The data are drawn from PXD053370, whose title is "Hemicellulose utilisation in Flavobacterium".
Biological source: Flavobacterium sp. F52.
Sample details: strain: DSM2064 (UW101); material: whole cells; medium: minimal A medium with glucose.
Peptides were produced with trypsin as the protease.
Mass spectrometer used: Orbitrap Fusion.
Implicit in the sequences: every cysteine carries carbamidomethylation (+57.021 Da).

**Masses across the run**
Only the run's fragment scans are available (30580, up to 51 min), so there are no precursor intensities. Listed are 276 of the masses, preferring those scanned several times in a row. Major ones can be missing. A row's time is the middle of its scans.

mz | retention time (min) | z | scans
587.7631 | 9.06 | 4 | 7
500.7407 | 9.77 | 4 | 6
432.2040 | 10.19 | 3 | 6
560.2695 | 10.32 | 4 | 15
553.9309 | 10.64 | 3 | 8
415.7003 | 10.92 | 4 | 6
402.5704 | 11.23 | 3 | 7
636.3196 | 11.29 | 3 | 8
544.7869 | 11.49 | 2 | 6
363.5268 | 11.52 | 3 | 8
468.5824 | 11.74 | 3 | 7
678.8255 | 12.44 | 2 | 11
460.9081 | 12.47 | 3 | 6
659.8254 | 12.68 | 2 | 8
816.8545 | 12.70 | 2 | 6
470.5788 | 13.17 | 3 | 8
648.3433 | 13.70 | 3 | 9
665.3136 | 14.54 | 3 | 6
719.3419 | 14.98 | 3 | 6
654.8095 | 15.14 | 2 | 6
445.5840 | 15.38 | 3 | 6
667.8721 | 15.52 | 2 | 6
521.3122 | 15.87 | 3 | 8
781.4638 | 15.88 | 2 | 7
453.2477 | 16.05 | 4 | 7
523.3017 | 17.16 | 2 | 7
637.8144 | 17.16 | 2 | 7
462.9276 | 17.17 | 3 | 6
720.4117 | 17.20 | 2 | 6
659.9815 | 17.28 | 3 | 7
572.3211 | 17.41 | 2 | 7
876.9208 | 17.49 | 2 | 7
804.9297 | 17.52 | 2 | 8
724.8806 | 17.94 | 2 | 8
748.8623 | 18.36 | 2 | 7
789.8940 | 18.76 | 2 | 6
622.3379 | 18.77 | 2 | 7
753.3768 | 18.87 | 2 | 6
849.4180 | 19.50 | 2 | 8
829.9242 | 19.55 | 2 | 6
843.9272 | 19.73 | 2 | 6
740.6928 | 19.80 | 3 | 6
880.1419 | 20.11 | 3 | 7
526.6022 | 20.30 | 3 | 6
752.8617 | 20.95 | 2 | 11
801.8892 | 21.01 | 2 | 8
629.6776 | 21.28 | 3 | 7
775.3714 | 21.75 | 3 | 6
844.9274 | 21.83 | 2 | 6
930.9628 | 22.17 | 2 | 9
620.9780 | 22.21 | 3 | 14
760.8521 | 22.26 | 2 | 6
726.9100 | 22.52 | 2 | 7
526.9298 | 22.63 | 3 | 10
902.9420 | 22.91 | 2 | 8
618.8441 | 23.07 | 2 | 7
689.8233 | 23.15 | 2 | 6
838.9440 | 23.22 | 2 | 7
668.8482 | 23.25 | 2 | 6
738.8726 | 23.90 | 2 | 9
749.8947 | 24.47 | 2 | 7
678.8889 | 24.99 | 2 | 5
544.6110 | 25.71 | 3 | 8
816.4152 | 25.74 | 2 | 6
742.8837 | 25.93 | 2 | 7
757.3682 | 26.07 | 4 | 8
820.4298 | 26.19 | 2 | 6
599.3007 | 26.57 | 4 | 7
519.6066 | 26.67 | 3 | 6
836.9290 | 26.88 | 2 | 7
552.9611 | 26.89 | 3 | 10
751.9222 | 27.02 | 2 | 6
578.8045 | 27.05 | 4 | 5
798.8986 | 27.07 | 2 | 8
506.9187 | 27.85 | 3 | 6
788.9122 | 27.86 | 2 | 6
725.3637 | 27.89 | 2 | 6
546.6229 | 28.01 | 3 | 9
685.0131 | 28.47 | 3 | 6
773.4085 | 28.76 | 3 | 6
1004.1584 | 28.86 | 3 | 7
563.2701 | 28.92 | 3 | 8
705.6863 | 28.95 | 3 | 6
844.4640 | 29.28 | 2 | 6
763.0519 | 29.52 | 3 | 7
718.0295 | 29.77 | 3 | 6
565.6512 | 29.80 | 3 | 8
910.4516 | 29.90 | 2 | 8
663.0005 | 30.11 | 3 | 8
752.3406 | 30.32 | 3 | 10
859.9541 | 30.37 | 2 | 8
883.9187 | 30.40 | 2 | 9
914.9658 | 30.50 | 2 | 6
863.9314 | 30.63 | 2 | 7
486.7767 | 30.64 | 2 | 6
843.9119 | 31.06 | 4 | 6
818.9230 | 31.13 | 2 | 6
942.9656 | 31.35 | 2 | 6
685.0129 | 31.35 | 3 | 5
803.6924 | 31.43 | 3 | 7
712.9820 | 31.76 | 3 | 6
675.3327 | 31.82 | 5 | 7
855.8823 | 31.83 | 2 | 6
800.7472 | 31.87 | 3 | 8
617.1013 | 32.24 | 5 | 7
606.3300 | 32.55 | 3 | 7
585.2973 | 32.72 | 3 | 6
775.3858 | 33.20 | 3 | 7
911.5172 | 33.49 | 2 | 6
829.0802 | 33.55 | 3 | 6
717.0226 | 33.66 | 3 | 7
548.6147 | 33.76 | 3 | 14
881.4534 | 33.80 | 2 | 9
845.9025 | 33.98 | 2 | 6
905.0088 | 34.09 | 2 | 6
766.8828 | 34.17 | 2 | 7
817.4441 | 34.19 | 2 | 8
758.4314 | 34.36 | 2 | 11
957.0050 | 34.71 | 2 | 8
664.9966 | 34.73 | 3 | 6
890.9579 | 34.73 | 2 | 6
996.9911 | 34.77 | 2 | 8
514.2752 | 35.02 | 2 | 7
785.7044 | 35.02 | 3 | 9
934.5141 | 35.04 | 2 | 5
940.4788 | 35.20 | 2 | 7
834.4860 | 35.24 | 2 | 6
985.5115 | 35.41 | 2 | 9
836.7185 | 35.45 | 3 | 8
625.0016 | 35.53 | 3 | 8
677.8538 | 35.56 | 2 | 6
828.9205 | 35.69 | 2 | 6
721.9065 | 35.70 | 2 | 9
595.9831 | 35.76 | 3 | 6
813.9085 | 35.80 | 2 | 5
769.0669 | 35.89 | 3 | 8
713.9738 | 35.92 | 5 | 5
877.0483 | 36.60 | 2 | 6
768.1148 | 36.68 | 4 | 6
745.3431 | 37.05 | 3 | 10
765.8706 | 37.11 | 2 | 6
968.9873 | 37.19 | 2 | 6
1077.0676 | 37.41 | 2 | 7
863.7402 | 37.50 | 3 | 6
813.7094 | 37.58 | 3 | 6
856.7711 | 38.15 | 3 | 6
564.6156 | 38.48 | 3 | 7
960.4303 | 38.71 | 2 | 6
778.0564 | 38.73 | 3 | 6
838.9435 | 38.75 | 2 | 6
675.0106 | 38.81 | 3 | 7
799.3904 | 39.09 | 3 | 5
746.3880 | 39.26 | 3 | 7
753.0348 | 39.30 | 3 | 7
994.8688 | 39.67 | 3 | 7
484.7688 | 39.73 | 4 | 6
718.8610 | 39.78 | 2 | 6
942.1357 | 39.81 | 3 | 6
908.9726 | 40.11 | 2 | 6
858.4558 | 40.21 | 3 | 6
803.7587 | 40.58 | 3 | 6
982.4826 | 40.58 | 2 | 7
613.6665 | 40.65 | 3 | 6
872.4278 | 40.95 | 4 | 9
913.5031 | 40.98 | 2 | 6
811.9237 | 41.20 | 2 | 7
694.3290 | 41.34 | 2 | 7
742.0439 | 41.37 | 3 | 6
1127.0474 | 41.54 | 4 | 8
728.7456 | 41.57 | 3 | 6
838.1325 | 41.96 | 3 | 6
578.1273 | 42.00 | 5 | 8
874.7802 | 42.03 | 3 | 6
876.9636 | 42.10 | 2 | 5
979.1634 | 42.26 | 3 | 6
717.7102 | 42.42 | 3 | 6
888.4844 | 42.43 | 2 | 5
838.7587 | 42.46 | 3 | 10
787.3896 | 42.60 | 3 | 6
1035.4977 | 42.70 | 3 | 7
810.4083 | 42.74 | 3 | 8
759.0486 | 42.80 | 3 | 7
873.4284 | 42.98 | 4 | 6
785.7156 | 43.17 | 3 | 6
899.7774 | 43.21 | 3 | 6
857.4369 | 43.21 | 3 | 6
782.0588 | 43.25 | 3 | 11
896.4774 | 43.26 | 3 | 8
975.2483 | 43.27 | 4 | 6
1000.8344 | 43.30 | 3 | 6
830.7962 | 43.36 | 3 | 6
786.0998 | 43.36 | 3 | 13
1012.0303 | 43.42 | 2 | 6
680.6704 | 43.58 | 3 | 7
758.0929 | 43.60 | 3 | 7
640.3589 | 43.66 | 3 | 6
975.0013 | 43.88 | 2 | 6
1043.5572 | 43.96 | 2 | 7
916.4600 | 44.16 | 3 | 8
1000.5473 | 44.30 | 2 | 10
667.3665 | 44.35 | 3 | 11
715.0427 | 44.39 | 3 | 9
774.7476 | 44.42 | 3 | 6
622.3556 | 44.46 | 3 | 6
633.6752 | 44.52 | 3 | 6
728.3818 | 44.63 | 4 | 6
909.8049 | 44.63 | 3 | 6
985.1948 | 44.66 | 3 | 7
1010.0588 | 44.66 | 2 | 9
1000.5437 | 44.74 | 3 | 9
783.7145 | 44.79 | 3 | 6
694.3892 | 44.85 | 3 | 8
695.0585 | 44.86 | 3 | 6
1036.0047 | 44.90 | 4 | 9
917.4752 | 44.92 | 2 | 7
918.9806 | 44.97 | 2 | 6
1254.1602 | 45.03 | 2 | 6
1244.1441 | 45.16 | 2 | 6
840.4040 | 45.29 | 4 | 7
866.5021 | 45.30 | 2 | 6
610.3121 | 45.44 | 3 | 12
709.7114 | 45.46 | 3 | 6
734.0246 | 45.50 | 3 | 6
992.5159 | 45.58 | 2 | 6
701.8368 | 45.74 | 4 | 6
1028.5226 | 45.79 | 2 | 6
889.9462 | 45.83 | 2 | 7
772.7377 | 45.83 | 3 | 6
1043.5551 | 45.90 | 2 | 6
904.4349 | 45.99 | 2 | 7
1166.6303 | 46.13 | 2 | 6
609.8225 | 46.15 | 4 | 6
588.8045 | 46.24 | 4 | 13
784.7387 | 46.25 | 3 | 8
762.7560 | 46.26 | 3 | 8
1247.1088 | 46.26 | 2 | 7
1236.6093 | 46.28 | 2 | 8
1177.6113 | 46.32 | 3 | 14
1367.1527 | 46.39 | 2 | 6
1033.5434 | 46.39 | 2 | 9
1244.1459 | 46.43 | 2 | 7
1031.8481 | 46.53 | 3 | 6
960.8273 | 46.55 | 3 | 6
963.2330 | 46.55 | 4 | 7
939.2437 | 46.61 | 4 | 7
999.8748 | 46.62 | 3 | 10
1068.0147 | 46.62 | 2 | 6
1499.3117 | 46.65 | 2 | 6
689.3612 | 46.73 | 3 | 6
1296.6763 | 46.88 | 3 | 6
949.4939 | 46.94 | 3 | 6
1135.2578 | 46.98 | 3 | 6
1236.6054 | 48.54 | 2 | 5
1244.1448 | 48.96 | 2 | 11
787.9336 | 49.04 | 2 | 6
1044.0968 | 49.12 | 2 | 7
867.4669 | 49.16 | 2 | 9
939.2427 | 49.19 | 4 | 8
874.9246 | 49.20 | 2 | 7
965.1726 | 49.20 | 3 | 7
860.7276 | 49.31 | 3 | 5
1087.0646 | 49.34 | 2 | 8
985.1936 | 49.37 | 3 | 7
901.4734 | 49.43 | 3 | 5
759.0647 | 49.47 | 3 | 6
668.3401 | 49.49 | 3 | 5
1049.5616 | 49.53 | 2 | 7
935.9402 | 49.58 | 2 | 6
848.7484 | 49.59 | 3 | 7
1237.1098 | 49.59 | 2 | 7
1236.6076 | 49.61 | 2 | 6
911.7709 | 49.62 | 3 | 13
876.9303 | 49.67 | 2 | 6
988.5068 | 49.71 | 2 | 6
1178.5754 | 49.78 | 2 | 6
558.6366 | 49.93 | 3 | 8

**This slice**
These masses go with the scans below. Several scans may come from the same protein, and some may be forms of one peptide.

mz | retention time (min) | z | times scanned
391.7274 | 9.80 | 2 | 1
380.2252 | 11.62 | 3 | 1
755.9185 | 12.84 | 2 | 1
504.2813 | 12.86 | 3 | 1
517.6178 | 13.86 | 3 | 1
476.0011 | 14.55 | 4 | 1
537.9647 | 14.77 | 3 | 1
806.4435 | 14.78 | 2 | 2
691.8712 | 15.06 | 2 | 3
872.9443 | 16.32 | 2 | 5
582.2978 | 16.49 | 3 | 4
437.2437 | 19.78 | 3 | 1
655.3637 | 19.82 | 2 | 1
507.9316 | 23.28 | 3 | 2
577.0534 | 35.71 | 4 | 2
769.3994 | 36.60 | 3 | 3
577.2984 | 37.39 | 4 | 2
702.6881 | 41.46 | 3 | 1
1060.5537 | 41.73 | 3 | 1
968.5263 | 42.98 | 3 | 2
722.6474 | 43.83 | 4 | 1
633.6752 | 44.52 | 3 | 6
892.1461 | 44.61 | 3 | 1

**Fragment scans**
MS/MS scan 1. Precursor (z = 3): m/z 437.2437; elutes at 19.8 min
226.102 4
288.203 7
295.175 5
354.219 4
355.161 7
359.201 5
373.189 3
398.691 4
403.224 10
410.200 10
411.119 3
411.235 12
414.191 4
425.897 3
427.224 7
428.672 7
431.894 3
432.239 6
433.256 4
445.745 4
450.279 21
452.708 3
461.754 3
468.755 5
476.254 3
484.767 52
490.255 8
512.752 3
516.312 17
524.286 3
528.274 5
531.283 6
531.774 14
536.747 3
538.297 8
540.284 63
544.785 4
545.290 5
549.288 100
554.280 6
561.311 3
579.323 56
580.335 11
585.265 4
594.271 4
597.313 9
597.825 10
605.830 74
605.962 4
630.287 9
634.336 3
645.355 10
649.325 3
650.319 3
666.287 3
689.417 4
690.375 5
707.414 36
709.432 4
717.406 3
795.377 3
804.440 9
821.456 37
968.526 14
Peak labels: 450.279 -> y3 +FKR, 579.323 -> y4 +E, 707.414 -> y5 +K, 821.456 -> y6 +N, 411.235 -> y6^2, 968.526 -> y7 +F, 484.767 -> y7^2, 549.288 -> y8^2 +E, 605.830 -> y9^2 +I, 433.256 -> y3-NH3, 561.311 -> y4-H2O, 689.417 -> y5-H2O, 804.440 -> y6-NH3, 476.254 -> y7-NH3^2, 540.284 -> y8-H2O^2, 597.313 -> y9-NH3^2
Suggested sequence: VIEFNKEFKR
P(correct): 99%

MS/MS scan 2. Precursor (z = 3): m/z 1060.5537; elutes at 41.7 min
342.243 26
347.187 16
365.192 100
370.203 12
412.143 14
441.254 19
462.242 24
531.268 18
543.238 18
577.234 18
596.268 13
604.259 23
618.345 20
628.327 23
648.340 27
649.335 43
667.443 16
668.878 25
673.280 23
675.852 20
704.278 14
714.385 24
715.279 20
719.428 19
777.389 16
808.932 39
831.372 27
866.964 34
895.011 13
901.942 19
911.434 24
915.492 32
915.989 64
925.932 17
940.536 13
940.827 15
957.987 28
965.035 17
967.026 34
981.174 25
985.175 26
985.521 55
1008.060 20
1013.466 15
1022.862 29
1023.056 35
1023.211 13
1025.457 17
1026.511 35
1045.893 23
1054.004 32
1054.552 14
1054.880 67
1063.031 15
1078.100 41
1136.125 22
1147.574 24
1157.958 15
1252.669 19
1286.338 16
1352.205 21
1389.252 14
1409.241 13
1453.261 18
Peak labels: 648.340 -> y5, 1025.457 -> y8 +DFD, 675.852 -> y11^2 +VIL, 967.026 -> y16^2, 1022.862 -> y26^3, 365.192 -> b3 +INH, 462.242 -> b4 +P, 777.389 -> b7 +SEV, 808.932 -> b14^2, 915.492 -> b16^2 +NV, 965.035 -> b17^2 +V, 1078.100 -> b19^2 +IL, 347.187 -> b3-H2O, 531.268 -> b5-H2O, 1054.552 -> p-H2O^3, 1054.880 -> p-NH3^3, 915.989 -> b16^2 M+1
Suggested sequence: INHPSEVLELDQKLNVVILDFDDEKTR
P(correct): 90%

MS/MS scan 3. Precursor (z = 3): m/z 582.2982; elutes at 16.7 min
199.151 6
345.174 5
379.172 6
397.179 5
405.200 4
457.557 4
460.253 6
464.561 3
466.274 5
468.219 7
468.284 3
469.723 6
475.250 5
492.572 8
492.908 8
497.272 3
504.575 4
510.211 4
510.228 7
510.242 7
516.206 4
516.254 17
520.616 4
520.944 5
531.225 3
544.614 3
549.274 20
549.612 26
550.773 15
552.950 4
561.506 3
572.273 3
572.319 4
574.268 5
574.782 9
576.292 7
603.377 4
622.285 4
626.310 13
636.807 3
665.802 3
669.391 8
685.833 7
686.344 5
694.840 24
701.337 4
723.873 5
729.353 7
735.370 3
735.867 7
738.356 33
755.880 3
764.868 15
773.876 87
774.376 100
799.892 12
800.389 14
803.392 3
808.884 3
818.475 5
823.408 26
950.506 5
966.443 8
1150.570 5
Peak labels: 405.200 -> y3 +EEK, 966.443 -> y7, 1150.570 -> y9 +AI, 626.310 -> y10^2 +T, 694.840 -> y11^2 +H, 738.356 -> y12^2 +S, 492.572 -> y12^3, 773.876 -> y13^2 +A, 516.254 -> y13^3, 823.408 -> y14^2 +V, 549.274 -> y14^3, 735.370 -> b13^2, 799.892 -> b14^2 +E, 685.833 -> y11-H2O^2, 729.353 -> y12-H2O^2, 764.868 -> y13-H2O^2, 576.292 -> p-H2O^3, 397.179 -> int. ASHT, 492.908 -> y12^3 M+1, 549.612 -> y14^3 M+1, 774.376 -> y13^2 M+1, 800.389 -> b14^2 M+1
Suggested sequence: VVASHTAIFREEEEK
P(correct): 99%

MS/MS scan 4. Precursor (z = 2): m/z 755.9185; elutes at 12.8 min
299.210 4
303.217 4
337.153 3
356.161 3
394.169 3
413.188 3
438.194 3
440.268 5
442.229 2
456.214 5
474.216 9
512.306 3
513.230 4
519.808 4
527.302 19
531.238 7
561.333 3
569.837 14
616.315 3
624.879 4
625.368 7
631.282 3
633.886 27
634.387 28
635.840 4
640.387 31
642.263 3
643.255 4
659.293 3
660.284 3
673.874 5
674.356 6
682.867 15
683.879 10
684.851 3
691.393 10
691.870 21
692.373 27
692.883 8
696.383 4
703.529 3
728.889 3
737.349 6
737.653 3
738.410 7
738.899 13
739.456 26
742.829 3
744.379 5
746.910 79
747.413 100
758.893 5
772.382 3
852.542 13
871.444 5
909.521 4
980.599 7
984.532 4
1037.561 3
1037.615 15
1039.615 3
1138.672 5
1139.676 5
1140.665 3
Peak labels: 303.217 -> y2 +RK, 440.268 -> y3 +H, 527.302 -> y4 +S, 640.387 -> y5 +L, 739.456 -> y6 +V, 852.542 -> y7 +L, 980.599 -> y8 +Q, 1037.615 -> y9 +G, 1138.672 -> y10 +T, 569.837 -> y10^2, 633.886 -> y11^2 +K, 691.393 -> y12^2 +D, 474.216 -> b4, 531.238 -> b5 +G, 659.293 -> b6 +Q, 772.382 -> b7 +L, 871.444 -> b8 +V, 984.532 -> b9 +L, 682.867 -> b12^2 +SHR, 561.333 -> y10-NH3^2, 624.879 -> y11-H2O^2, 625.368 -> y11-NH3^2, 456.214 -> b4-H2O, 513.230 -> b5-H2O, 642.263 -> b6-NH3, 674.356 -> b12-NH3^2, 746.910 -> p-H2O^2, 747.413 -> p-NH3^2, 634.387 -> y11^2 M+1, 1139.676 -> y10 M+1
Suggested sequence: EDKTGQLVLSHRK
P(correct): 99%

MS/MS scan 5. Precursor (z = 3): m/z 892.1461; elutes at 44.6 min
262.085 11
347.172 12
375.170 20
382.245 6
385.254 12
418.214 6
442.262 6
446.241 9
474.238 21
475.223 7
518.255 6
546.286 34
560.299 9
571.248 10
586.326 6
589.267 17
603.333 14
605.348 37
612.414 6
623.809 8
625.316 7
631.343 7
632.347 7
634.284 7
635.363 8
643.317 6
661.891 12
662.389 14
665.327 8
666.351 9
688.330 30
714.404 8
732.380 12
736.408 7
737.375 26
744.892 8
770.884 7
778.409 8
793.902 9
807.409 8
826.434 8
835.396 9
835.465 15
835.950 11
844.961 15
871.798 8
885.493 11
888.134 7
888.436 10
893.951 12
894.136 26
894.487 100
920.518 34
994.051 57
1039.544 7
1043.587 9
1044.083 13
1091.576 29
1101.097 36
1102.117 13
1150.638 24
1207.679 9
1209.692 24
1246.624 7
Peak labels: 385.254 -> y3 +PIR, 612.414 -> y5 +VK, 1209.692 -> y11, 605.348 -> y11^2, 661.891 -> y12^2 +L, 835.465 -> y15^2 +EAF, 920.518 -> y17^2 +GI, 994.051 -> y18^2 +F, 1043.587 -> y19^2 +V, 1101.097 -> y20^2 +D, 1150.638 -> y21^2 +V, 262.085 -> b3 +GGM(ox), 375.170 -> b4 +I, 474.238 -> b5 +V, 589.267 -> b6 +D, 688.330 -> b7 +V, 835.396 -> b8 +F, 571.248 -> b6-H2O, 347.172 -> a4, 446.241 -> a5, 807.409 -> a8, 475.223 -> int. M(ox)IVD, 662.389 -> y12^2 M+1, 1044.083 -> y19^2 M+1
Suggested sequence: GGM(ox)IVDVFGIEAFLPGSQIDVKPIR
P(correct): 90%

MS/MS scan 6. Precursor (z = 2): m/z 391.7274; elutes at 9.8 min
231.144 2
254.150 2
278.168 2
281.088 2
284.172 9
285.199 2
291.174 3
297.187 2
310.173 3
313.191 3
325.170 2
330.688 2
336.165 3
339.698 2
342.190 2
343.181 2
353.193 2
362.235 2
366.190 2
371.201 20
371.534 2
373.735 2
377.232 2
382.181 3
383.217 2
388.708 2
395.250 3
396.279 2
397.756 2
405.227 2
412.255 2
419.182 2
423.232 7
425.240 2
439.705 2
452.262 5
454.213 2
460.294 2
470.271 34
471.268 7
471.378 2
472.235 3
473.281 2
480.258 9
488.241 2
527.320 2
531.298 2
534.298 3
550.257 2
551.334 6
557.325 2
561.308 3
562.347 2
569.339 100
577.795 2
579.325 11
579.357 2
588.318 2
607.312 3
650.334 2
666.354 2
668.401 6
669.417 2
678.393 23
Peak labels: 284.172 -> y2 +HK, 371.201 -> y3 +S, 470.271 -> y4 +V, 569.339 -> y5 +V, 668.401 -> y6 +V, 313.191 -> b3 +NVV, 412.255 -> b4 +V, 353.193 -> y3-H2O, 452.262 -> y4-H2O, 551.334 -> y5-H2O, 383.217 -> p-NH3^2, 423.232 -> int. VVSH
Suggested sequence: NVVVSHK
P(correct): 99%

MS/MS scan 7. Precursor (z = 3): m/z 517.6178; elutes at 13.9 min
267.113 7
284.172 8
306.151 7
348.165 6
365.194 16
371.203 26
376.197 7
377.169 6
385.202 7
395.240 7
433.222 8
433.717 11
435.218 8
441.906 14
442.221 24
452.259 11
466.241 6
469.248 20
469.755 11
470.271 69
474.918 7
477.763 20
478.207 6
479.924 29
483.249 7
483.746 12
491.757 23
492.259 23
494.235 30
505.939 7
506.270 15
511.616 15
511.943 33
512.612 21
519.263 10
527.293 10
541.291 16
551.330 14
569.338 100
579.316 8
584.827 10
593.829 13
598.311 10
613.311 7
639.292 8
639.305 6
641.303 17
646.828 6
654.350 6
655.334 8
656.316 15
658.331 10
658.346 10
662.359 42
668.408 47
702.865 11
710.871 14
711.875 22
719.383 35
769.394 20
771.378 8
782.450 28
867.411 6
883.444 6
Relative to scan 6, this peptide measures about 768.39 Da heavier. Recurring here: that scan's y2, y3, y4, y5 and y6.
Peak labels: 284.172 -> y2 +HK, 371.203 -> y3 +S, 470.271 -> y4 +V, 569.338 -> y5 +V, 668.408 -> y6 +V, 782.450 -> y7 +N, 593.829 -> y10^2 +EFK, 662.359 -> y11^2 +H, 441.906 -> y11^3, 719.383 -> y12^2 +N, 479.924 -> y12^3, 365.194 -> b3 +INH, 494.235 -> b4 +E, 641.303 -> b5 +F, 769.394 -> b6 +K, 385.202 -> b6^2, 883.444 -> b7 +N, 442.221 -> b7^2, 491.757 -> b8^2 +V, 541.291 -> b9^2 +V, 702.865 -> b12^2 +VSH, 452.259 -> y4-H2O, 551.330 -> y5-H2O, 584.827 -> y10-H2O^2, 710.871 -> y12-NH3^2, 348.165 -> b3-NH3, 376.197 -> b6-H2O^2, 433.222 -> b7-H2O^2, 483.249 -> b8-NH3^2, 466.241 -> a4, 613.311 -> a5, 511.616 -> p-H2O^3, 511.943 -> p-NH3^3, 492.259 -> b8^2 M+1
Suggested sequence: INHEFKNVVVSHK
P(correct): 99%

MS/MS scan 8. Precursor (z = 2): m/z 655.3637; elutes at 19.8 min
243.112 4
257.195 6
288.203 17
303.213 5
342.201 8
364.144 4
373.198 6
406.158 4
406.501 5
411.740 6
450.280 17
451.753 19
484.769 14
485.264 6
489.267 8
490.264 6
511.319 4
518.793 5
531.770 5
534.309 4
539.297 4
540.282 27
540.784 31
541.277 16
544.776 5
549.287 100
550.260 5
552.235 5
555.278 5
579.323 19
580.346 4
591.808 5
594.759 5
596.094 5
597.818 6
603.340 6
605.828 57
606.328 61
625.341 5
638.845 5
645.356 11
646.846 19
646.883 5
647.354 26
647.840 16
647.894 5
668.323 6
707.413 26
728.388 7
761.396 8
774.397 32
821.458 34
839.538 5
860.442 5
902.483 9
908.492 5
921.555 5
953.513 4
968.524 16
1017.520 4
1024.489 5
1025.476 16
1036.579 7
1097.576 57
Same neutral mass as scan 1, at another charge and at about the same time. The peaks in common include scan 1's y3, y4, y5, y6, y7, y7^2, y8^2 and y9^2.
Peak labels: 303.213 -> y2 +KR, 450.280 -> y3 +F, 579.323 -> y4 +E, 707.413 -> y5 +K, 821.458 -> y6 +N, 968.524 -> y7 +F, 484.769 -> y7^2, 1097.576 -> y8 +E, 549.287 -> y8^2, 605.828 -> y9^2 +I, 342.201 -> b3 +VIE, 489.267 -> b4 +F, 860.442 -> b7 +NKE, 540.282 -> y8-H2O^2, 646.846 -> p-NH3^2, 540.784 -> y8-H2O^2 M+1, 606.328 -> y9^2 M+1
Suggested sequence: VIEFNKEFKR
P(correct): 99%

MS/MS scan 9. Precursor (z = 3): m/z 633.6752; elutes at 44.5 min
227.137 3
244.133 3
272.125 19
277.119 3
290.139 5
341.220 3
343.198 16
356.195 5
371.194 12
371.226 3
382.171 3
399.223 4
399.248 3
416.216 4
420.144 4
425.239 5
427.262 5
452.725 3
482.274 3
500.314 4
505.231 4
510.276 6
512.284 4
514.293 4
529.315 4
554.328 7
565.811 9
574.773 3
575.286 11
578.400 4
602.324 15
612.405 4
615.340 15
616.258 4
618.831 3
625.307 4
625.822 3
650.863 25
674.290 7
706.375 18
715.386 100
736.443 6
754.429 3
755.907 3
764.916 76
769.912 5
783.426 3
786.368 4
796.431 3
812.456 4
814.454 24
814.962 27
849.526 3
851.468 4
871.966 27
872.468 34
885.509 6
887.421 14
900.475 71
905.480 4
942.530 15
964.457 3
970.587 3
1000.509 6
Peak labels: 575.286 -> y4, 452.725 -> y7^2 +TLD, 565.811 -> y9^2 +IL, 615.340 -> y10^2 +V, 650.863 -> y11^2 +A, 715.386 -> y12^2 +E, 764.916 -> y13^2 +V, 814.454 -> y14^2 +V, 871.966 -> y15^2 +D, 900.475 -> y16^2 +G, 272.125 -> b3 +VGD, 371.194 -> b4 +V, 786.368 -> y6-NH3, 887.421 -> y7-NH3, 1000.509 -> y8-NH3, 706.375 -> y12-H2O^2, 755.907 -> y13-H2O^2, 796.431 -> b15-H2O^2, 244.133 -> a3, 343.198 -> a4, 399.223 -> int. VVEA, 814.962 -> y14^2 M+1, 872.468 -> y15^2 M+1
Suggested sequence: VGDVVEAVILTLDREDR
P(correct): 99%

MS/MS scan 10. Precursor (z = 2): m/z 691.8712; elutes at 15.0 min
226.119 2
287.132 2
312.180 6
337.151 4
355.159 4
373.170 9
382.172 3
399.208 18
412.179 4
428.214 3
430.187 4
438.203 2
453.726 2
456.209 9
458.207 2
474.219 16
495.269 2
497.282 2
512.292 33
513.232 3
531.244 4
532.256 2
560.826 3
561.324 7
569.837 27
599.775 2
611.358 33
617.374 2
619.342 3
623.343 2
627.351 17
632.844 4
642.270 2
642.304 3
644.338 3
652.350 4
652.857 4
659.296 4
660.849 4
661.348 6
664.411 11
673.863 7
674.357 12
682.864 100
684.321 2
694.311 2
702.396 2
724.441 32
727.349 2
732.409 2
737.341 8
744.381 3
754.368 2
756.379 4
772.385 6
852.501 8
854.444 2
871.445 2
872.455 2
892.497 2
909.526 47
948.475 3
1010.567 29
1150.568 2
Against scan 4, the neutral mass is about 128.09 Da lighter. The peaks in common include that scan's b4, b5, b6, b7 and b8. Moved by the same mass: scan 4's y3 to 312.180 (y2 here), y4 to 399.208 (y3 here), y5 to 512.292 (y4 here), y6 to 611.358 (y5 here), y7 to 724.441 (y6 here).
Peak labels: 312.180 -> y2 +HR, 399.208 -> y3 +S, 512.292 -> y4 +L, 611.358 -> y5 +V, 724.441 -> y6 +L, 852.501 -> y7 +Q, 909.526 -> y8 +G, 1010.567 -> y9 +T, 569.837 -> y10^2 +K, 627.351 -> y11^2 +D, 373.170 -> b3 +EDK, 474.219 -> b4 +T, 531.244 -> b5 +G, 659.296 -> b6 +Q, 772.385 -> b7 +L, 871.445 -> b8 +V, 495.269 -> y4-NH3, 892.497 -> y8-NH3, 497.282 -> y9-NH3^2, 560.826 -> y10-H2O^2, 561.324 -> y10-NH3^2, 355.159 -> b3-H2O, 456.209 -> b4-H2O, 513.232 -> b5-H2O, 642.270 -> b6-NH3, 754.368 -> b7-H2O, 744.381 -> a7, 682.864 -> p-H2O^2, 287.132 -> int. TGQ
Suggested sequence: EDKTGQLVLSHR
P(correct): 99%

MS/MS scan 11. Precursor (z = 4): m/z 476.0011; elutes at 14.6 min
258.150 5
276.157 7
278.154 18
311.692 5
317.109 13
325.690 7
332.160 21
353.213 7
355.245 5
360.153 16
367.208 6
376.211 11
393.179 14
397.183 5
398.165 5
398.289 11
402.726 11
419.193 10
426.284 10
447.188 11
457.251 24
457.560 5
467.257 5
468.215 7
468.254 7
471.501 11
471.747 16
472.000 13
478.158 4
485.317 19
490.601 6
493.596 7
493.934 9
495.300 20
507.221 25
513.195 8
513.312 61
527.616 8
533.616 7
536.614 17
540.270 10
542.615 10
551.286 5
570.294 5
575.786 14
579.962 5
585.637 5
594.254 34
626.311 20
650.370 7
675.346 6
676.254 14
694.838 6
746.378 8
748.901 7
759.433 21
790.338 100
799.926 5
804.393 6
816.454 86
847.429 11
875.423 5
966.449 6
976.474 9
Compared with scan 3, this peptide measures about 156.10 Da heavier. Recurring here: scan 3's y7, y10^2 and y11^2.
Peak labels: 276.157 -> y2 +EK, 966.449 -> y7, 540.270 -> y8^2 +I, 575.786 -> y9^2 +A, 626.311 -> y10^2 +T, 694.838 -> y11^2 +H, 355.245 -> b3 +RVV, 426.284 -> b4 +A, 513.312 -> b5 +S, 650.370 -> b6 +H, 325.690 -> b6^2, 376.211 -> b7^2 +T, 748.901 -> b13^2, 542.615 -> b14^3 +E, 585.637 -> b15^3 +E, 495.300 -> b5-H2O, 367.208 -> b7-H2O^2, 402.726 -> b8-H2O^2, 398.289 -> a4, 485.317 -> a5, 471.501 -> p-H2O^4, 471.747 -> p-NH3^4, 397.183 -> int. ASHT, 472.000 -> p-NH3^4 M+1
Suggested sequence: RVVASHTAIFREEEEK
P(correct): 99%

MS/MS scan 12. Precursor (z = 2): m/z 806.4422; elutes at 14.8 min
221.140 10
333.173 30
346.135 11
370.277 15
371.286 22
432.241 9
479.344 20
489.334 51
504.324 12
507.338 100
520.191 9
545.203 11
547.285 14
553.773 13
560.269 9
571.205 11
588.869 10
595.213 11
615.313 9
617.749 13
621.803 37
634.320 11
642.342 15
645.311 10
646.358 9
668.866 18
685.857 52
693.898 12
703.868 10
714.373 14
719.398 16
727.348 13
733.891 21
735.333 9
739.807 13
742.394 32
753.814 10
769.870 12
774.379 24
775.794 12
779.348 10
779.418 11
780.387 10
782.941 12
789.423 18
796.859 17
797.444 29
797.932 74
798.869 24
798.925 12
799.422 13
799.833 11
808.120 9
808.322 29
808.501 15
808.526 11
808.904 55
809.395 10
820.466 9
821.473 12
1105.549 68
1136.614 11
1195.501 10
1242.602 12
Peak labels: 333.173 -> y3 +GEK, 432.241 -> y4 +V, 1105.549 -> y10, 1242.602 -> y11 +H, 621.803 -> y11^2, 685.857 -> y12^2 +K, 742.394 -> y13^2 +I, 370.277 -> b3 +KIK, 507.338 -> b4 +H, 820.466 -> b7 +PSE, 668.866 -> b12^2, 733.891 -> y13-NH3^2, 489.334 -> b4-H2O, 479.344 -> a4, 797.444 -> p-H2O^2, 797.932 -> p-NH3^2, 560.269 -> int. PSEFV
Suggested sequence: KIKHPSEFVNVGEK
P(correct): 99%

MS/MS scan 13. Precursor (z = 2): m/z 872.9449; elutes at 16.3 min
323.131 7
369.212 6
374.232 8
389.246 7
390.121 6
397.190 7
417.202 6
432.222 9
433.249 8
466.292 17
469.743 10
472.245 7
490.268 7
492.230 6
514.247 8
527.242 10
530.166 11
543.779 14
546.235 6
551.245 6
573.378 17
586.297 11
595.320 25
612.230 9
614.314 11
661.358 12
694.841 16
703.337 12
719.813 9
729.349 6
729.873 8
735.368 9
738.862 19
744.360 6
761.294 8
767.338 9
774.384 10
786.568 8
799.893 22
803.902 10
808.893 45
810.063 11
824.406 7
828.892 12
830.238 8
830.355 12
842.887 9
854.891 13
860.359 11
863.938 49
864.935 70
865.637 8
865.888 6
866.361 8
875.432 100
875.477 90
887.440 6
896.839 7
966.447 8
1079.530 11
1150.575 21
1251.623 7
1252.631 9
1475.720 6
The same neutral mass as scan 3, at another charge and at about the same time. Recurring here: scan 3's b13^2, b14^2, y7, y9 and y11^2.
Peak labels: 966.447 -> y7, 1079.530 -> y8 +I, 1150.575 -> y9 +A, 1251.623 -> y10 +T, 694.841 -> y11^2 +H, 1475.720 -> y12 +S, 595.320 -> b6, 735.368 -> b13^2, 799.893 -> b14^2 +E, 729.349 -> y12-H2O^2, 863.938 -> p-H2O^2, 1252.631 -> y10 M+1
Suggested sequence: VVASHTAIFREEEEK
P(correct): 99%

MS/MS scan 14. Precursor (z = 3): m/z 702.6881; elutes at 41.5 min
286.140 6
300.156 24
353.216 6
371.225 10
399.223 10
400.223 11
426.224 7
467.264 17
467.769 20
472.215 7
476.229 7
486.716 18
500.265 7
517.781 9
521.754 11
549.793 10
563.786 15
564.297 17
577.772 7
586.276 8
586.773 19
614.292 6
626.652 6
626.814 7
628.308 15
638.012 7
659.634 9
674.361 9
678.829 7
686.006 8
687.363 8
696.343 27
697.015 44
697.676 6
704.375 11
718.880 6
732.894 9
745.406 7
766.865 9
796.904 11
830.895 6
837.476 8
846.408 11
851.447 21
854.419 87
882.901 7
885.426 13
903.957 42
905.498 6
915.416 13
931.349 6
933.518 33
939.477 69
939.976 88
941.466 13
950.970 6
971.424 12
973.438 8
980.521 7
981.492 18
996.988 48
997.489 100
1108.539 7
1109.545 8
Peak labels: 704.375 -> y6, 851.447 -> y7 +F, 426.224 -> y7^2, 1108.539 -> y9 +QE, 796.904 -> y13^2, 854.419 -> y14^2 +D, 903.957 -> y15^2 +V, 939.477 -> y16^2 +A, 626.652 -> y16^3, 996.988 -> y17^2 +D, 300.156 -> b3 +IDA, 399.223 -> b4 +V, 885.426 -> b8, 563.786 -> b10^2 +LQ, 628.308 -> b11^2 +E, 830.895 -> b14^2 +FEE, 687.363 -> y6-NH3, 980.521 -> b9-H2O, 981.492 -> b9-NH3, 1109.545 -> b10-NH3, 371.225 -> a4, 697.015 -> p-NH3^3, 286.140 -> int. DAV, 939.976 -> y16^2 M+1, 997.489 -> y17^2 M+1
Suggested sequence: IDAVDEKNLQEFEELVSK
P(correct): 99%

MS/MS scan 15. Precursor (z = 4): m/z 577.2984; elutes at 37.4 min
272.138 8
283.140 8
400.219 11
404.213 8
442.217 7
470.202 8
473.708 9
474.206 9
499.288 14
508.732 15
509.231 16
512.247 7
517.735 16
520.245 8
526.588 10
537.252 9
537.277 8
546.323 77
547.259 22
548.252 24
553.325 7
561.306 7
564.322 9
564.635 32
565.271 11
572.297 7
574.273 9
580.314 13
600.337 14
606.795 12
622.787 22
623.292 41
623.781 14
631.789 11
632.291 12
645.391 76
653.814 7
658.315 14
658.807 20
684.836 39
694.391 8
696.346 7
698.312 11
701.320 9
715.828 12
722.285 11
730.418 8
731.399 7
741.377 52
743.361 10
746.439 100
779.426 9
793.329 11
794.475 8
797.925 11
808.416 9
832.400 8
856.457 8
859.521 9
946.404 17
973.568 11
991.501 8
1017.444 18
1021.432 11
Peak labels: 546.323 -> y5, 645.391 -> y6 +V, 746.439 -> y7 +T, 859.521 -> y8 +L, 973.568 -> y9 +N, 580.314 -> y11^2 +DA, 565.271 -> b5, 283.140 -> b5^2, 517.735 -> b9^2, 574.273 -> b10^2 +L, 631.789 -> b11^2 +D, 547.259 -> b5-H2O, 548.252 -> b5-NH3, 946.404 -> b8-NH3, 473.708 -> b8-NH3^2, 1017.444 -> b9-NH3, 508.732 -> b9-H2O^2, 622.787 -> b11-H2O^2, 537.277 -> a5, 400.219 -> int. ANLT, 470.202 -> int. PWDA, 698.312 -> int. PWDALD, 474.206 -> b8-NH3^2 M+1, 509.231 -> b9-H2O^2 M+1, 632.291 -> b11^2 M+1
Suggested sequence: QLN(deam)AHPWDALDANLTVGDKVK
P(correct): 90%

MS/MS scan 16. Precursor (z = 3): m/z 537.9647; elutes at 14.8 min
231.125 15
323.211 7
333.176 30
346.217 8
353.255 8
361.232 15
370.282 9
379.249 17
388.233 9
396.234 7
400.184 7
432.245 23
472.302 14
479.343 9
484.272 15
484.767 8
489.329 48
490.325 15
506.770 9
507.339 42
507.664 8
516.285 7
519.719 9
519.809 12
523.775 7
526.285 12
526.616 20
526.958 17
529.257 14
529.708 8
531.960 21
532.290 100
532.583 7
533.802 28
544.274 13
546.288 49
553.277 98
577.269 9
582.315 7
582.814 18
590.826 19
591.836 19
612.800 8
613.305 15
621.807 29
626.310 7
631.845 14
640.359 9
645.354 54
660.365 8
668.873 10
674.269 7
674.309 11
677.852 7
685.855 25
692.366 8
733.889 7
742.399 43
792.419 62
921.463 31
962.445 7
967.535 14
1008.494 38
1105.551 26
Same neutral mass as scan 12, in a different charge state and at about the same time. The peaks in common include that scan's b4, b12^2, y3, y4, y10, y11^2, y12^2 and y13^2.
Peak labels: 333.176 -> y3 +GEK, 432.245 -> y4 +V, 546.288 -> y5 +N, 645.354 -> y6 +V, 792.419 -> y7 +F, 921.463 -> y8 +E, 1008.494 -> y9 +S, 1105.551 -> y10 +P, 553.277 -> y10^2, 621.807 -> y11^2 +H, 685.855 -> y12^2 +K, 742.399 -> y13^2 +I, 370.282 -> b3 +KIK, 507.339 -> b4 +H, 346.217 -> b6^2 +PS, 967.535 -> b8 +EF, 484.272 -> b8^2, 533.802 -> b9^2 +V, 590.826 -> b10^2 +N, 640.359 -> b11^2 +V, 668.873 -> b12^2 +G, 529.257 -> y5-NH3, 544.274 -> y10-H2O^2, 612.800 -> y11-H2O^2, 733.889 -> y13-NH3^2, 353.255 -> b3-NH3, 489.329 -> b4-H2O, 582.315 -> b10-NH3^2, 631.845 -> b11-NH3^2, 660.365 -> b12-NH3^2, 479.343 -> a4, 531.960 -> p-H2O^3, 532.290 -> p-NH3^3, 400.184 -> int. NVGE, 674.309 -> int. PSEFVN
Suggested sequence: KIKHPSEFVNVGEK
P(correct): 99%

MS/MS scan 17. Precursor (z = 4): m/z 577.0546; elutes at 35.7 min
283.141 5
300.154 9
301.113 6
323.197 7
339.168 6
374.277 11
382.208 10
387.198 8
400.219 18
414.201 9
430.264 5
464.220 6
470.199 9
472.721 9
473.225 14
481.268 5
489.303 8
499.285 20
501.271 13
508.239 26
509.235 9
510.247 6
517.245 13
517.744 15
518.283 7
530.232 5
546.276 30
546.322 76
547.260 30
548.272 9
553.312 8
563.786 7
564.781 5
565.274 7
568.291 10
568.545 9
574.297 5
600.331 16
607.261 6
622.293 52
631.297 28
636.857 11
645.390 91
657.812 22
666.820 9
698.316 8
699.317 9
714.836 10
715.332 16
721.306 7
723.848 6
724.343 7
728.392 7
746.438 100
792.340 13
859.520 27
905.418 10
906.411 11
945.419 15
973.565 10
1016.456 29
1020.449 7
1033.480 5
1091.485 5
Against scan 15, this peptide measures about 0.98 Da lighter. Recurring here: scan 15's y5, y6, y7, y8 and y9. Shifted by that mass, divided by the ion's charge: that scan's b9^2 to 517.245, b11^2 to 631.297.
Peak labels: 374.277 -> y3 +KVK, 489.303 -> y4 +D, 546.322 -> y5 +G, 645.390 -> y6 +V, 323.197 -> y6^2, 746.438 -> y7 +T, 859.520 -> y8 +L, 430.264 -> y8^2, 973.565 -> y9 +N, 636.857 -> y12^2 +LDA, 1033.480 -> b9, 517.245 -> b9^2, 631.297 -> b11^2 +LD, 666.820 -> b12^2 +A, 723.848 -> b13^2 +N, 339.168 -> b3-NH3, 546.276 -> b5-H2O, 547.260 -> b5-NH3, 945.419 -> b8-NH3, 472.721 -> b8-H2O^2, 1016.456 -> b9-NH3, 508.239 -> b9-H2O^2, 564.781 -> b10-H2O^2, 565.274 -> b10-NH3^2, 622.293 -> b11-H2O^2, 657.812 -> b12-H2O^2, 714.836 -> b13-H2O^2, 715.332 -> b13-NH3^2, 300.154 -> int. DAL, 301.113 -> int. DAN, 400.219 -> int. ANLT, 470.199 -> int. PWDA, 698.316 -> int. PWDALD, 517.744 -> b9^2 M+1, 724.343 -> b13^2 M+1
Suggested sequence: QLNAHPWDALDANLTVGDKVK
P(correct): 90%

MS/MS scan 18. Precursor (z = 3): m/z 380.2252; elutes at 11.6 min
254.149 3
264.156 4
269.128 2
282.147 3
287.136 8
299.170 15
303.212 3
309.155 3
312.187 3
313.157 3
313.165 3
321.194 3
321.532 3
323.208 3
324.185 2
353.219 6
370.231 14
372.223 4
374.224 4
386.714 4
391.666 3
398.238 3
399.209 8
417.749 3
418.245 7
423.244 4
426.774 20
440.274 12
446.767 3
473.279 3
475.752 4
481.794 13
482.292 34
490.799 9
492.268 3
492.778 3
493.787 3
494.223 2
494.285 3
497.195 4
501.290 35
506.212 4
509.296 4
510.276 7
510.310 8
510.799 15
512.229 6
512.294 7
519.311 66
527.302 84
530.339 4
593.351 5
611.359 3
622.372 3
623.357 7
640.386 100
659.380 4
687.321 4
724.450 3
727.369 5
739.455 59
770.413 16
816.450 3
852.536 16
Relative to scan 4, the neutral mass is about 372.17 Da lighter. The peaks in common include scan 4's y2, y3, y4, y5, y6 and y7.
Peak labels: 303.212 -> y2 +RK, 440.274 -> y3 +H, 527.302 -> y4 +S, 264.156 -> y4^2, 640.386 -> y5 +L, 739.455 -> y6 +V, 370.231 -> y6^2, 852.536 -> y7 +L, 426.774 -> y7^2, 490.799 -> y8^2 +Q, 519.311 -> y9^2 +G, 287.136 -> b3 +TGQ, 423.244 -> y3-NH3, 509.296 -> y4-H2O, 510.276 -> y4-NH3, 622.372 -> y5-H2O, 623.357 -> y5-NH3, 312.187 -> y5-NH3^2, 481.794 -> y8-H2O^2, 482.292 -> y8-NH3^2, 510.310 -> y9-H2O^2, 510.799 -> y9-NH3^2, 374.224 -> p-H2O^3, 299.170 -> int. GQL, 398.238 -> int. GQLV, 494.285 -> int. LSHR
Suggested sequence: TGQLVLSHRK
P(correct): 99%

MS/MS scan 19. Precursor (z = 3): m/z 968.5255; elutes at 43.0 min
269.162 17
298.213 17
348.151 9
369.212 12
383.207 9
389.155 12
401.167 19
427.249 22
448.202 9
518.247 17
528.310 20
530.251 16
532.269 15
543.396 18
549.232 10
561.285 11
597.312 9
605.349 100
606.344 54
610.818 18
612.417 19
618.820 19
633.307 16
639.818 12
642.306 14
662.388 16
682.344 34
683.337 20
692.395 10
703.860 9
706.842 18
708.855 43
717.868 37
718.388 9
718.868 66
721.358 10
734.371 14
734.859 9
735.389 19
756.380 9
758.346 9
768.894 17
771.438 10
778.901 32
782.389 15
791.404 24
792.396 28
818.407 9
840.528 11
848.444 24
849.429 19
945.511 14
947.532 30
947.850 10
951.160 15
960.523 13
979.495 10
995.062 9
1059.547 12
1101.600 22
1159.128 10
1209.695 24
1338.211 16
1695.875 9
Compared with scan 5, the neutral mass is about 229.14 Da heavier. Recurring here: scan 5's y5, y11 and y11^2. Shifted by that mass: that scan's b6 to 818.407 (b8 here).
Peak labels: 612.417 -> y5, 840.528 -> y7 +ID, 528.310 -> y9^2 +SQ, 1209.695 -> y11 +PG, 605.349 -> y11^2, 818.407 -> b8, 561.285 -> b11^2 +VFG, 682.344 -> b13^2 +IE, 717.868 -> b14^2 +A, 791.404 -> b15^2 +F, 269.162 -> b3-H2O, 708.855 -> b14-H2O^2, 782.389 -> b15-H2O^2
Suggested sequence: TKGGM(ox)IVDVFGIEAFLPGSQIDVKPIR
P(correct): 90%

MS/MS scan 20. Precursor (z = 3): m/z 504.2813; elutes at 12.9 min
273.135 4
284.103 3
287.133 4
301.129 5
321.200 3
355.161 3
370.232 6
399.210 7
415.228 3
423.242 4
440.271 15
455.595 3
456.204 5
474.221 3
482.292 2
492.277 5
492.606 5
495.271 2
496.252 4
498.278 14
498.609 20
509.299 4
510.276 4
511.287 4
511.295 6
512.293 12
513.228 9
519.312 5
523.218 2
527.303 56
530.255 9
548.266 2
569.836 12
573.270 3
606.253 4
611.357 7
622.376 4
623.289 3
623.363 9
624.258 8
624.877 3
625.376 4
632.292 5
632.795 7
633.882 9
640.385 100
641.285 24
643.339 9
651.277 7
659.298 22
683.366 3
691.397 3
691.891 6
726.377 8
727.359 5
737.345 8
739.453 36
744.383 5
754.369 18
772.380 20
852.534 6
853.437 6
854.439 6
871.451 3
The same neutral mass as scan 4, at another charge and at about the same time. The peaks in common include scan 4's y3, y4, y5, y6, y7, y10^2, y11^2 and y12^2.
Peak labels: 440.271 -> y3 +HRK, 527.303 -> y4 +S, 640.385 -> y5 +L, 739.453 -> y6 +V, 370.232 -> y6^2, 852.534 -> y7 +L, 519.312 -> y9^2 +GQ, 569.836 -> y10^2 +T, 633.882 -> y11^2 +K, 691.397 -> y12^2 +D, 474.221 -> b4, 659.298 -> b6 +GQ, 772.380 -> b7 +L, 871.451 -> b8 +V, 423.242 -> y3-NH3, 509.299 -> y4-H2O, 510.276 -> y4-NH3, 622.376 -> y5-H2O, 623.363 -> y5-NH3, 482.292 -> y8-NH3^2, 624.877 -> y11-H2O^2, 625.376 -> y11-NH3^2, 355.161 -> b3-H2O, 456.204 -> b4-H2O, 513.228 -> b5-H2O, 641.285 -> b6-H2O, 754.369 -> b7-H2O, 853.437 -> b8-H2O, 744.383 -> a7, 498.278 -> p-H2O^3, 498.609 -> p-NH3^3, 287.133 -> int. TGQ, 415.228 -> int. KTGQ, 854.439 -> b8-H2O M+1
Suggested sequence: EDKTGQLVLSHRK
P(correct): 99%

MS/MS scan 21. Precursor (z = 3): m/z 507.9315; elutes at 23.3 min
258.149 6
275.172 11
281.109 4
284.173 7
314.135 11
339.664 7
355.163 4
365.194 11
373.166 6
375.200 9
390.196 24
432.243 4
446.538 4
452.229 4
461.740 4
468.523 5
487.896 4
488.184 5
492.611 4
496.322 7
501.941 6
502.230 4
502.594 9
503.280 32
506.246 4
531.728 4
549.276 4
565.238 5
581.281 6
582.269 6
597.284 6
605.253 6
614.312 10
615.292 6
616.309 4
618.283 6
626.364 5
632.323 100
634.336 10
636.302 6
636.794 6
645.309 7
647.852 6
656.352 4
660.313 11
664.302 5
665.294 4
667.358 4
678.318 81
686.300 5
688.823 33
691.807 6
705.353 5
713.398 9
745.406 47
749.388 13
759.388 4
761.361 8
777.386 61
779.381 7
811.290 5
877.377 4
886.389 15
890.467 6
Peak labels: 275.172 -> y2 +QK, 390.196 -> y3 +D, 503.280 -> y4 +L, 632.323 -> y5 +E, 745.406 -> y6 +L, 365.194 -> b3 +INH, 549.276 -> b5 +PS, 678.318 -> b6 +E, 339.664 -> b6^2, 777.386 -> b7 +V, 890.467 -> b8 +L, 373.166 -> y3-NH3, 614.312 -> y5-H2O, 615.292 -> y5-NH3, 660.313 -> b6-H2O, 749.388 -> a7, 314.135 -> int. PSE
Suggested sequence: INHPSEVLELDQK
P(correct): 99%

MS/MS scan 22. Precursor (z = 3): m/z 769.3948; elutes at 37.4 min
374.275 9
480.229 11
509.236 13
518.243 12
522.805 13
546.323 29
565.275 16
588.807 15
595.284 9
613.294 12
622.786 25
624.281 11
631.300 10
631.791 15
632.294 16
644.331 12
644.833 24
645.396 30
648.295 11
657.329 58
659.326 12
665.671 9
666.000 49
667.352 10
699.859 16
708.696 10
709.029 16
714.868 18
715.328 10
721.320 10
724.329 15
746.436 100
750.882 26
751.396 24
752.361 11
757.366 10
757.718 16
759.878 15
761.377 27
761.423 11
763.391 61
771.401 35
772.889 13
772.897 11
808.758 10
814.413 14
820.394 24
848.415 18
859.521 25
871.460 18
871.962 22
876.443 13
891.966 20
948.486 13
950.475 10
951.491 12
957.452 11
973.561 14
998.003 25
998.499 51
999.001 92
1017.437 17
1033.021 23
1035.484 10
Same neutral mass as scan 15, at another charge and at about the same time. The peaks in common include scan 15's b5, b11^2, y5, y6, y7, y8 and y9.
Peak labels: 374.275 -> y3 +KVK, 546.323 -> y5 +GD, 645.396 -> y6 +V, 746.436 -> y7 +T, 859.521 -> y8 +L, 973.561 -> y9 +N, 522.805 -> y10^2 +A, 871.460 -> y16^2, 1033.021 -> y19^2 +N(deam)AH, 565.275 -> b5, 848.415 -> b7 +PW, 631.791 -> b11^2, 724.329 -> b13^2 +AN, 814.413 -> y15-NH3^2, 1017.437 -> b9-NH3, 622.786 -> b11-H2O^2, 715.328 -> b13-H2O^2, 763.391 -> p-H2O^3, 632.294 -> b11^2 M+1, 871.962 -> y16^2 M+1
Suggested sequence: QLN(deam)AHPWDALDANLTVGDKVK
P(correct): 95%

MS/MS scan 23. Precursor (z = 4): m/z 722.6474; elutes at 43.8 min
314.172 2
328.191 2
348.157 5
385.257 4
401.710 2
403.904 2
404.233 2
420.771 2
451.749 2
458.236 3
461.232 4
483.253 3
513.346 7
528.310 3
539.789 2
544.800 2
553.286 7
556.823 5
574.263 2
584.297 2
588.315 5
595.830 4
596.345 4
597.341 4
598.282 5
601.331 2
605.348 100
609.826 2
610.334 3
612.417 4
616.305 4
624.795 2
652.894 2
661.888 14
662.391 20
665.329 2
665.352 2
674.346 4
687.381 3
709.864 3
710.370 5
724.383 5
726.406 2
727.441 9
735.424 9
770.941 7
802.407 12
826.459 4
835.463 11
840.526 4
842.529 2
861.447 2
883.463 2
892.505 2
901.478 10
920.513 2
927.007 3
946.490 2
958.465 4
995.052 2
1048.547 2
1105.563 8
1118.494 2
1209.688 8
Against scan 19, this peptide measures about 15.99 Da lighter. Recurring here: scan 19's y5, y7, y9^2, y11 and y11^2. Shifted by that mass, divided by the ion's charge: that scan's b8 to 802.407, b11^2 to 553.286, b13^2 to 674.346, b14^2 to 709.864.
Peak labels: 385.257 -> y3 +PIR, 513.346 -> y4 +K, 612.417 -> y5 +V, 727.441 -> y6 +D, 840.526 -> y7 +I, 528.310 -> y9^2 +SQ, 556.823 -> y10^2 +G, 1209.688 -> y11 +P, 605.348 -> y11^2, 403.904 -> y11^3, 661.888 -> y12^2 +L, 735.424 -> y13^2 +F, 770.941 -> y14^2 +A, 835.463 -> y15^2 +E, 920.513 -> y17^2 +GI, 588.315 -> b6, 687.381 -> b7 +V, 802.407 -> b8 +D, 401.710 -> b8^2, 901.478 -> b9 +V, 1048.547 -> b10 +F, 1105.563 -> b11 +G, 553.286 -> b11^2, 609.826 -> b12^2 +I, 674.346 -> b13^2 +E, 709.864 -> b14^2 +A, 596.345 -> y11-H2O^2, 826.459 -> y15-H2O^2, 883.463 -> b9-H2O, 314.172 -> int. VDV, 483.253 -> int. PGSQI, 598.282 -> int. PGSQID, 662.391 -> y12^2 M+1
Suggested sequence: TKGGMIVDVFGIEAFLPGSQIDVKPIR
P(correct): 99%

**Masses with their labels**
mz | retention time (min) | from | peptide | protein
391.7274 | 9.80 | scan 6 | NVVVSHK | 30S ribosomal protein S1 (A0A444VYS3)
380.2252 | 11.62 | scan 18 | TGQLVLSHRK | 30S ribosomal protein S1 (A0A444VYS3)
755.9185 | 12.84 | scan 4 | EDKTGQLVLSHRK | 30S ribosomal protein S1 (A0A444VYS3)
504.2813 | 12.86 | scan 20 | EDKTGQLVLSHRK | 30S ribosomal protein S1 (A0A444VYS3)
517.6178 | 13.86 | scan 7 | INHEFKNVVVSHK | 30S ribosomal protein S1 (A0A444VYS3)
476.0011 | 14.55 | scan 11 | RVVASHTAIFREEEEK | 30S ribosomal protein S1 (A0A444VYS3)
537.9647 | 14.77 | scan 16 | KIKHPSEFVNVGEK | 30S ribosomal protein S1 (A0A444VYS3)
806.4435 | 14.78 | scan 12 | KIKHPSEFVNVGEK | 30S ribosomal protein S1 (A0A444VYS3)
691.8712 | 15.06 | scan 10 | EDKTGQLVLSHR | 30S ribosomal protein S1 (A0A444VYS3)
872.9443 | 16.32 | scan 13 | VVASHTAIFREEEEK | 30S ribosomal protein S1 (A0A444VYS3)
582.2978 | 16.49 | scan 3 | VVASHTAIFREEEEK | 30S ribosomal protein S1 (A0A444VYS3)
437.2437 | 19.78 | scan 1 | VIEFNKEFKR | 30S ribosomal protein S1 (A0A444VYS3)
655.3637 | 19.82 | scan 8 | VIEFNKEFKR | 30S ribosomal protein S1 (A0A444VYS3)
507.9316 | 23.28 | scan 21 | INHPSEVLELDQK | 30S ribosomal protein S1 (A0A444VYS3)
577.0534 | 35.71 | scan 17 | QLNAHPWDALDANLTVGDKVK | 30S ribosomal protein S1 (A0A444VYS3)
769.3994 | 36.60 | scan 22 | QLN(deam)AHPWDALDANLTVGDKVK | 30S ribosomal protein S1 (A0A444VYS3)
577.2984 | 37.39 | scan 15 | QLN(deam)AHPWDALDANLTVGDKVK | 30S ribosomal protein S1 (A0A444VYS3)
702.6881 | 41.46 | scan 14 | IDAVDEKNLQEFEELVSK | 30S ribosomal protein S1 (A0A444VYS3)
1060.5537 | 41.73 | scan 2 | INHPSEVLELDQKLNVVILDFDDEKTR | 30S ribosomal protein S1 (A0A444VYS3)
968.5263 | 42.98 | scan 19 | TKGGM(ox)IVDVFGIEAFLPGSQIDVKPIR | 30S ribosomal protein S1 (A0A444VYS3)
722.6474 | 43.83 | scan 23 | TKGGMIVDVFGIEAFLPGSQIDVKPIR | 30S ribosomal protein S1 (A0A444VYS3)
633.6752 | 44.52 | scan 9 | VGDVVEAVILTLDREDR | 30S ribosomal protein S1 (A0A444VYS3)
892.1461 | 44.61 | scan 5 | GGM(ox)IVDVFGIEAFLPGSQIDVKPIR | 30S ribosomal protein S1 (A0A444VYS3)

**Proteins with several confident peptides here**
- Scans 1, 2, 3, 4, 5, 6, 7, 8, 9, 10, 11, 12, 13, 14, 15, 16, 17, 18, 19, 20, 21, 22 and 23: 16 peptides of 30S ribosomal protein S1 (NU08_2357, A0A444VYS3, Flavobacterium anhuiense). These scans cover residues 24-41, 101-113, 141-167, 184-196, 253-279, 286-306, 349-365, 426-439 and 526-550 of its 591 residues.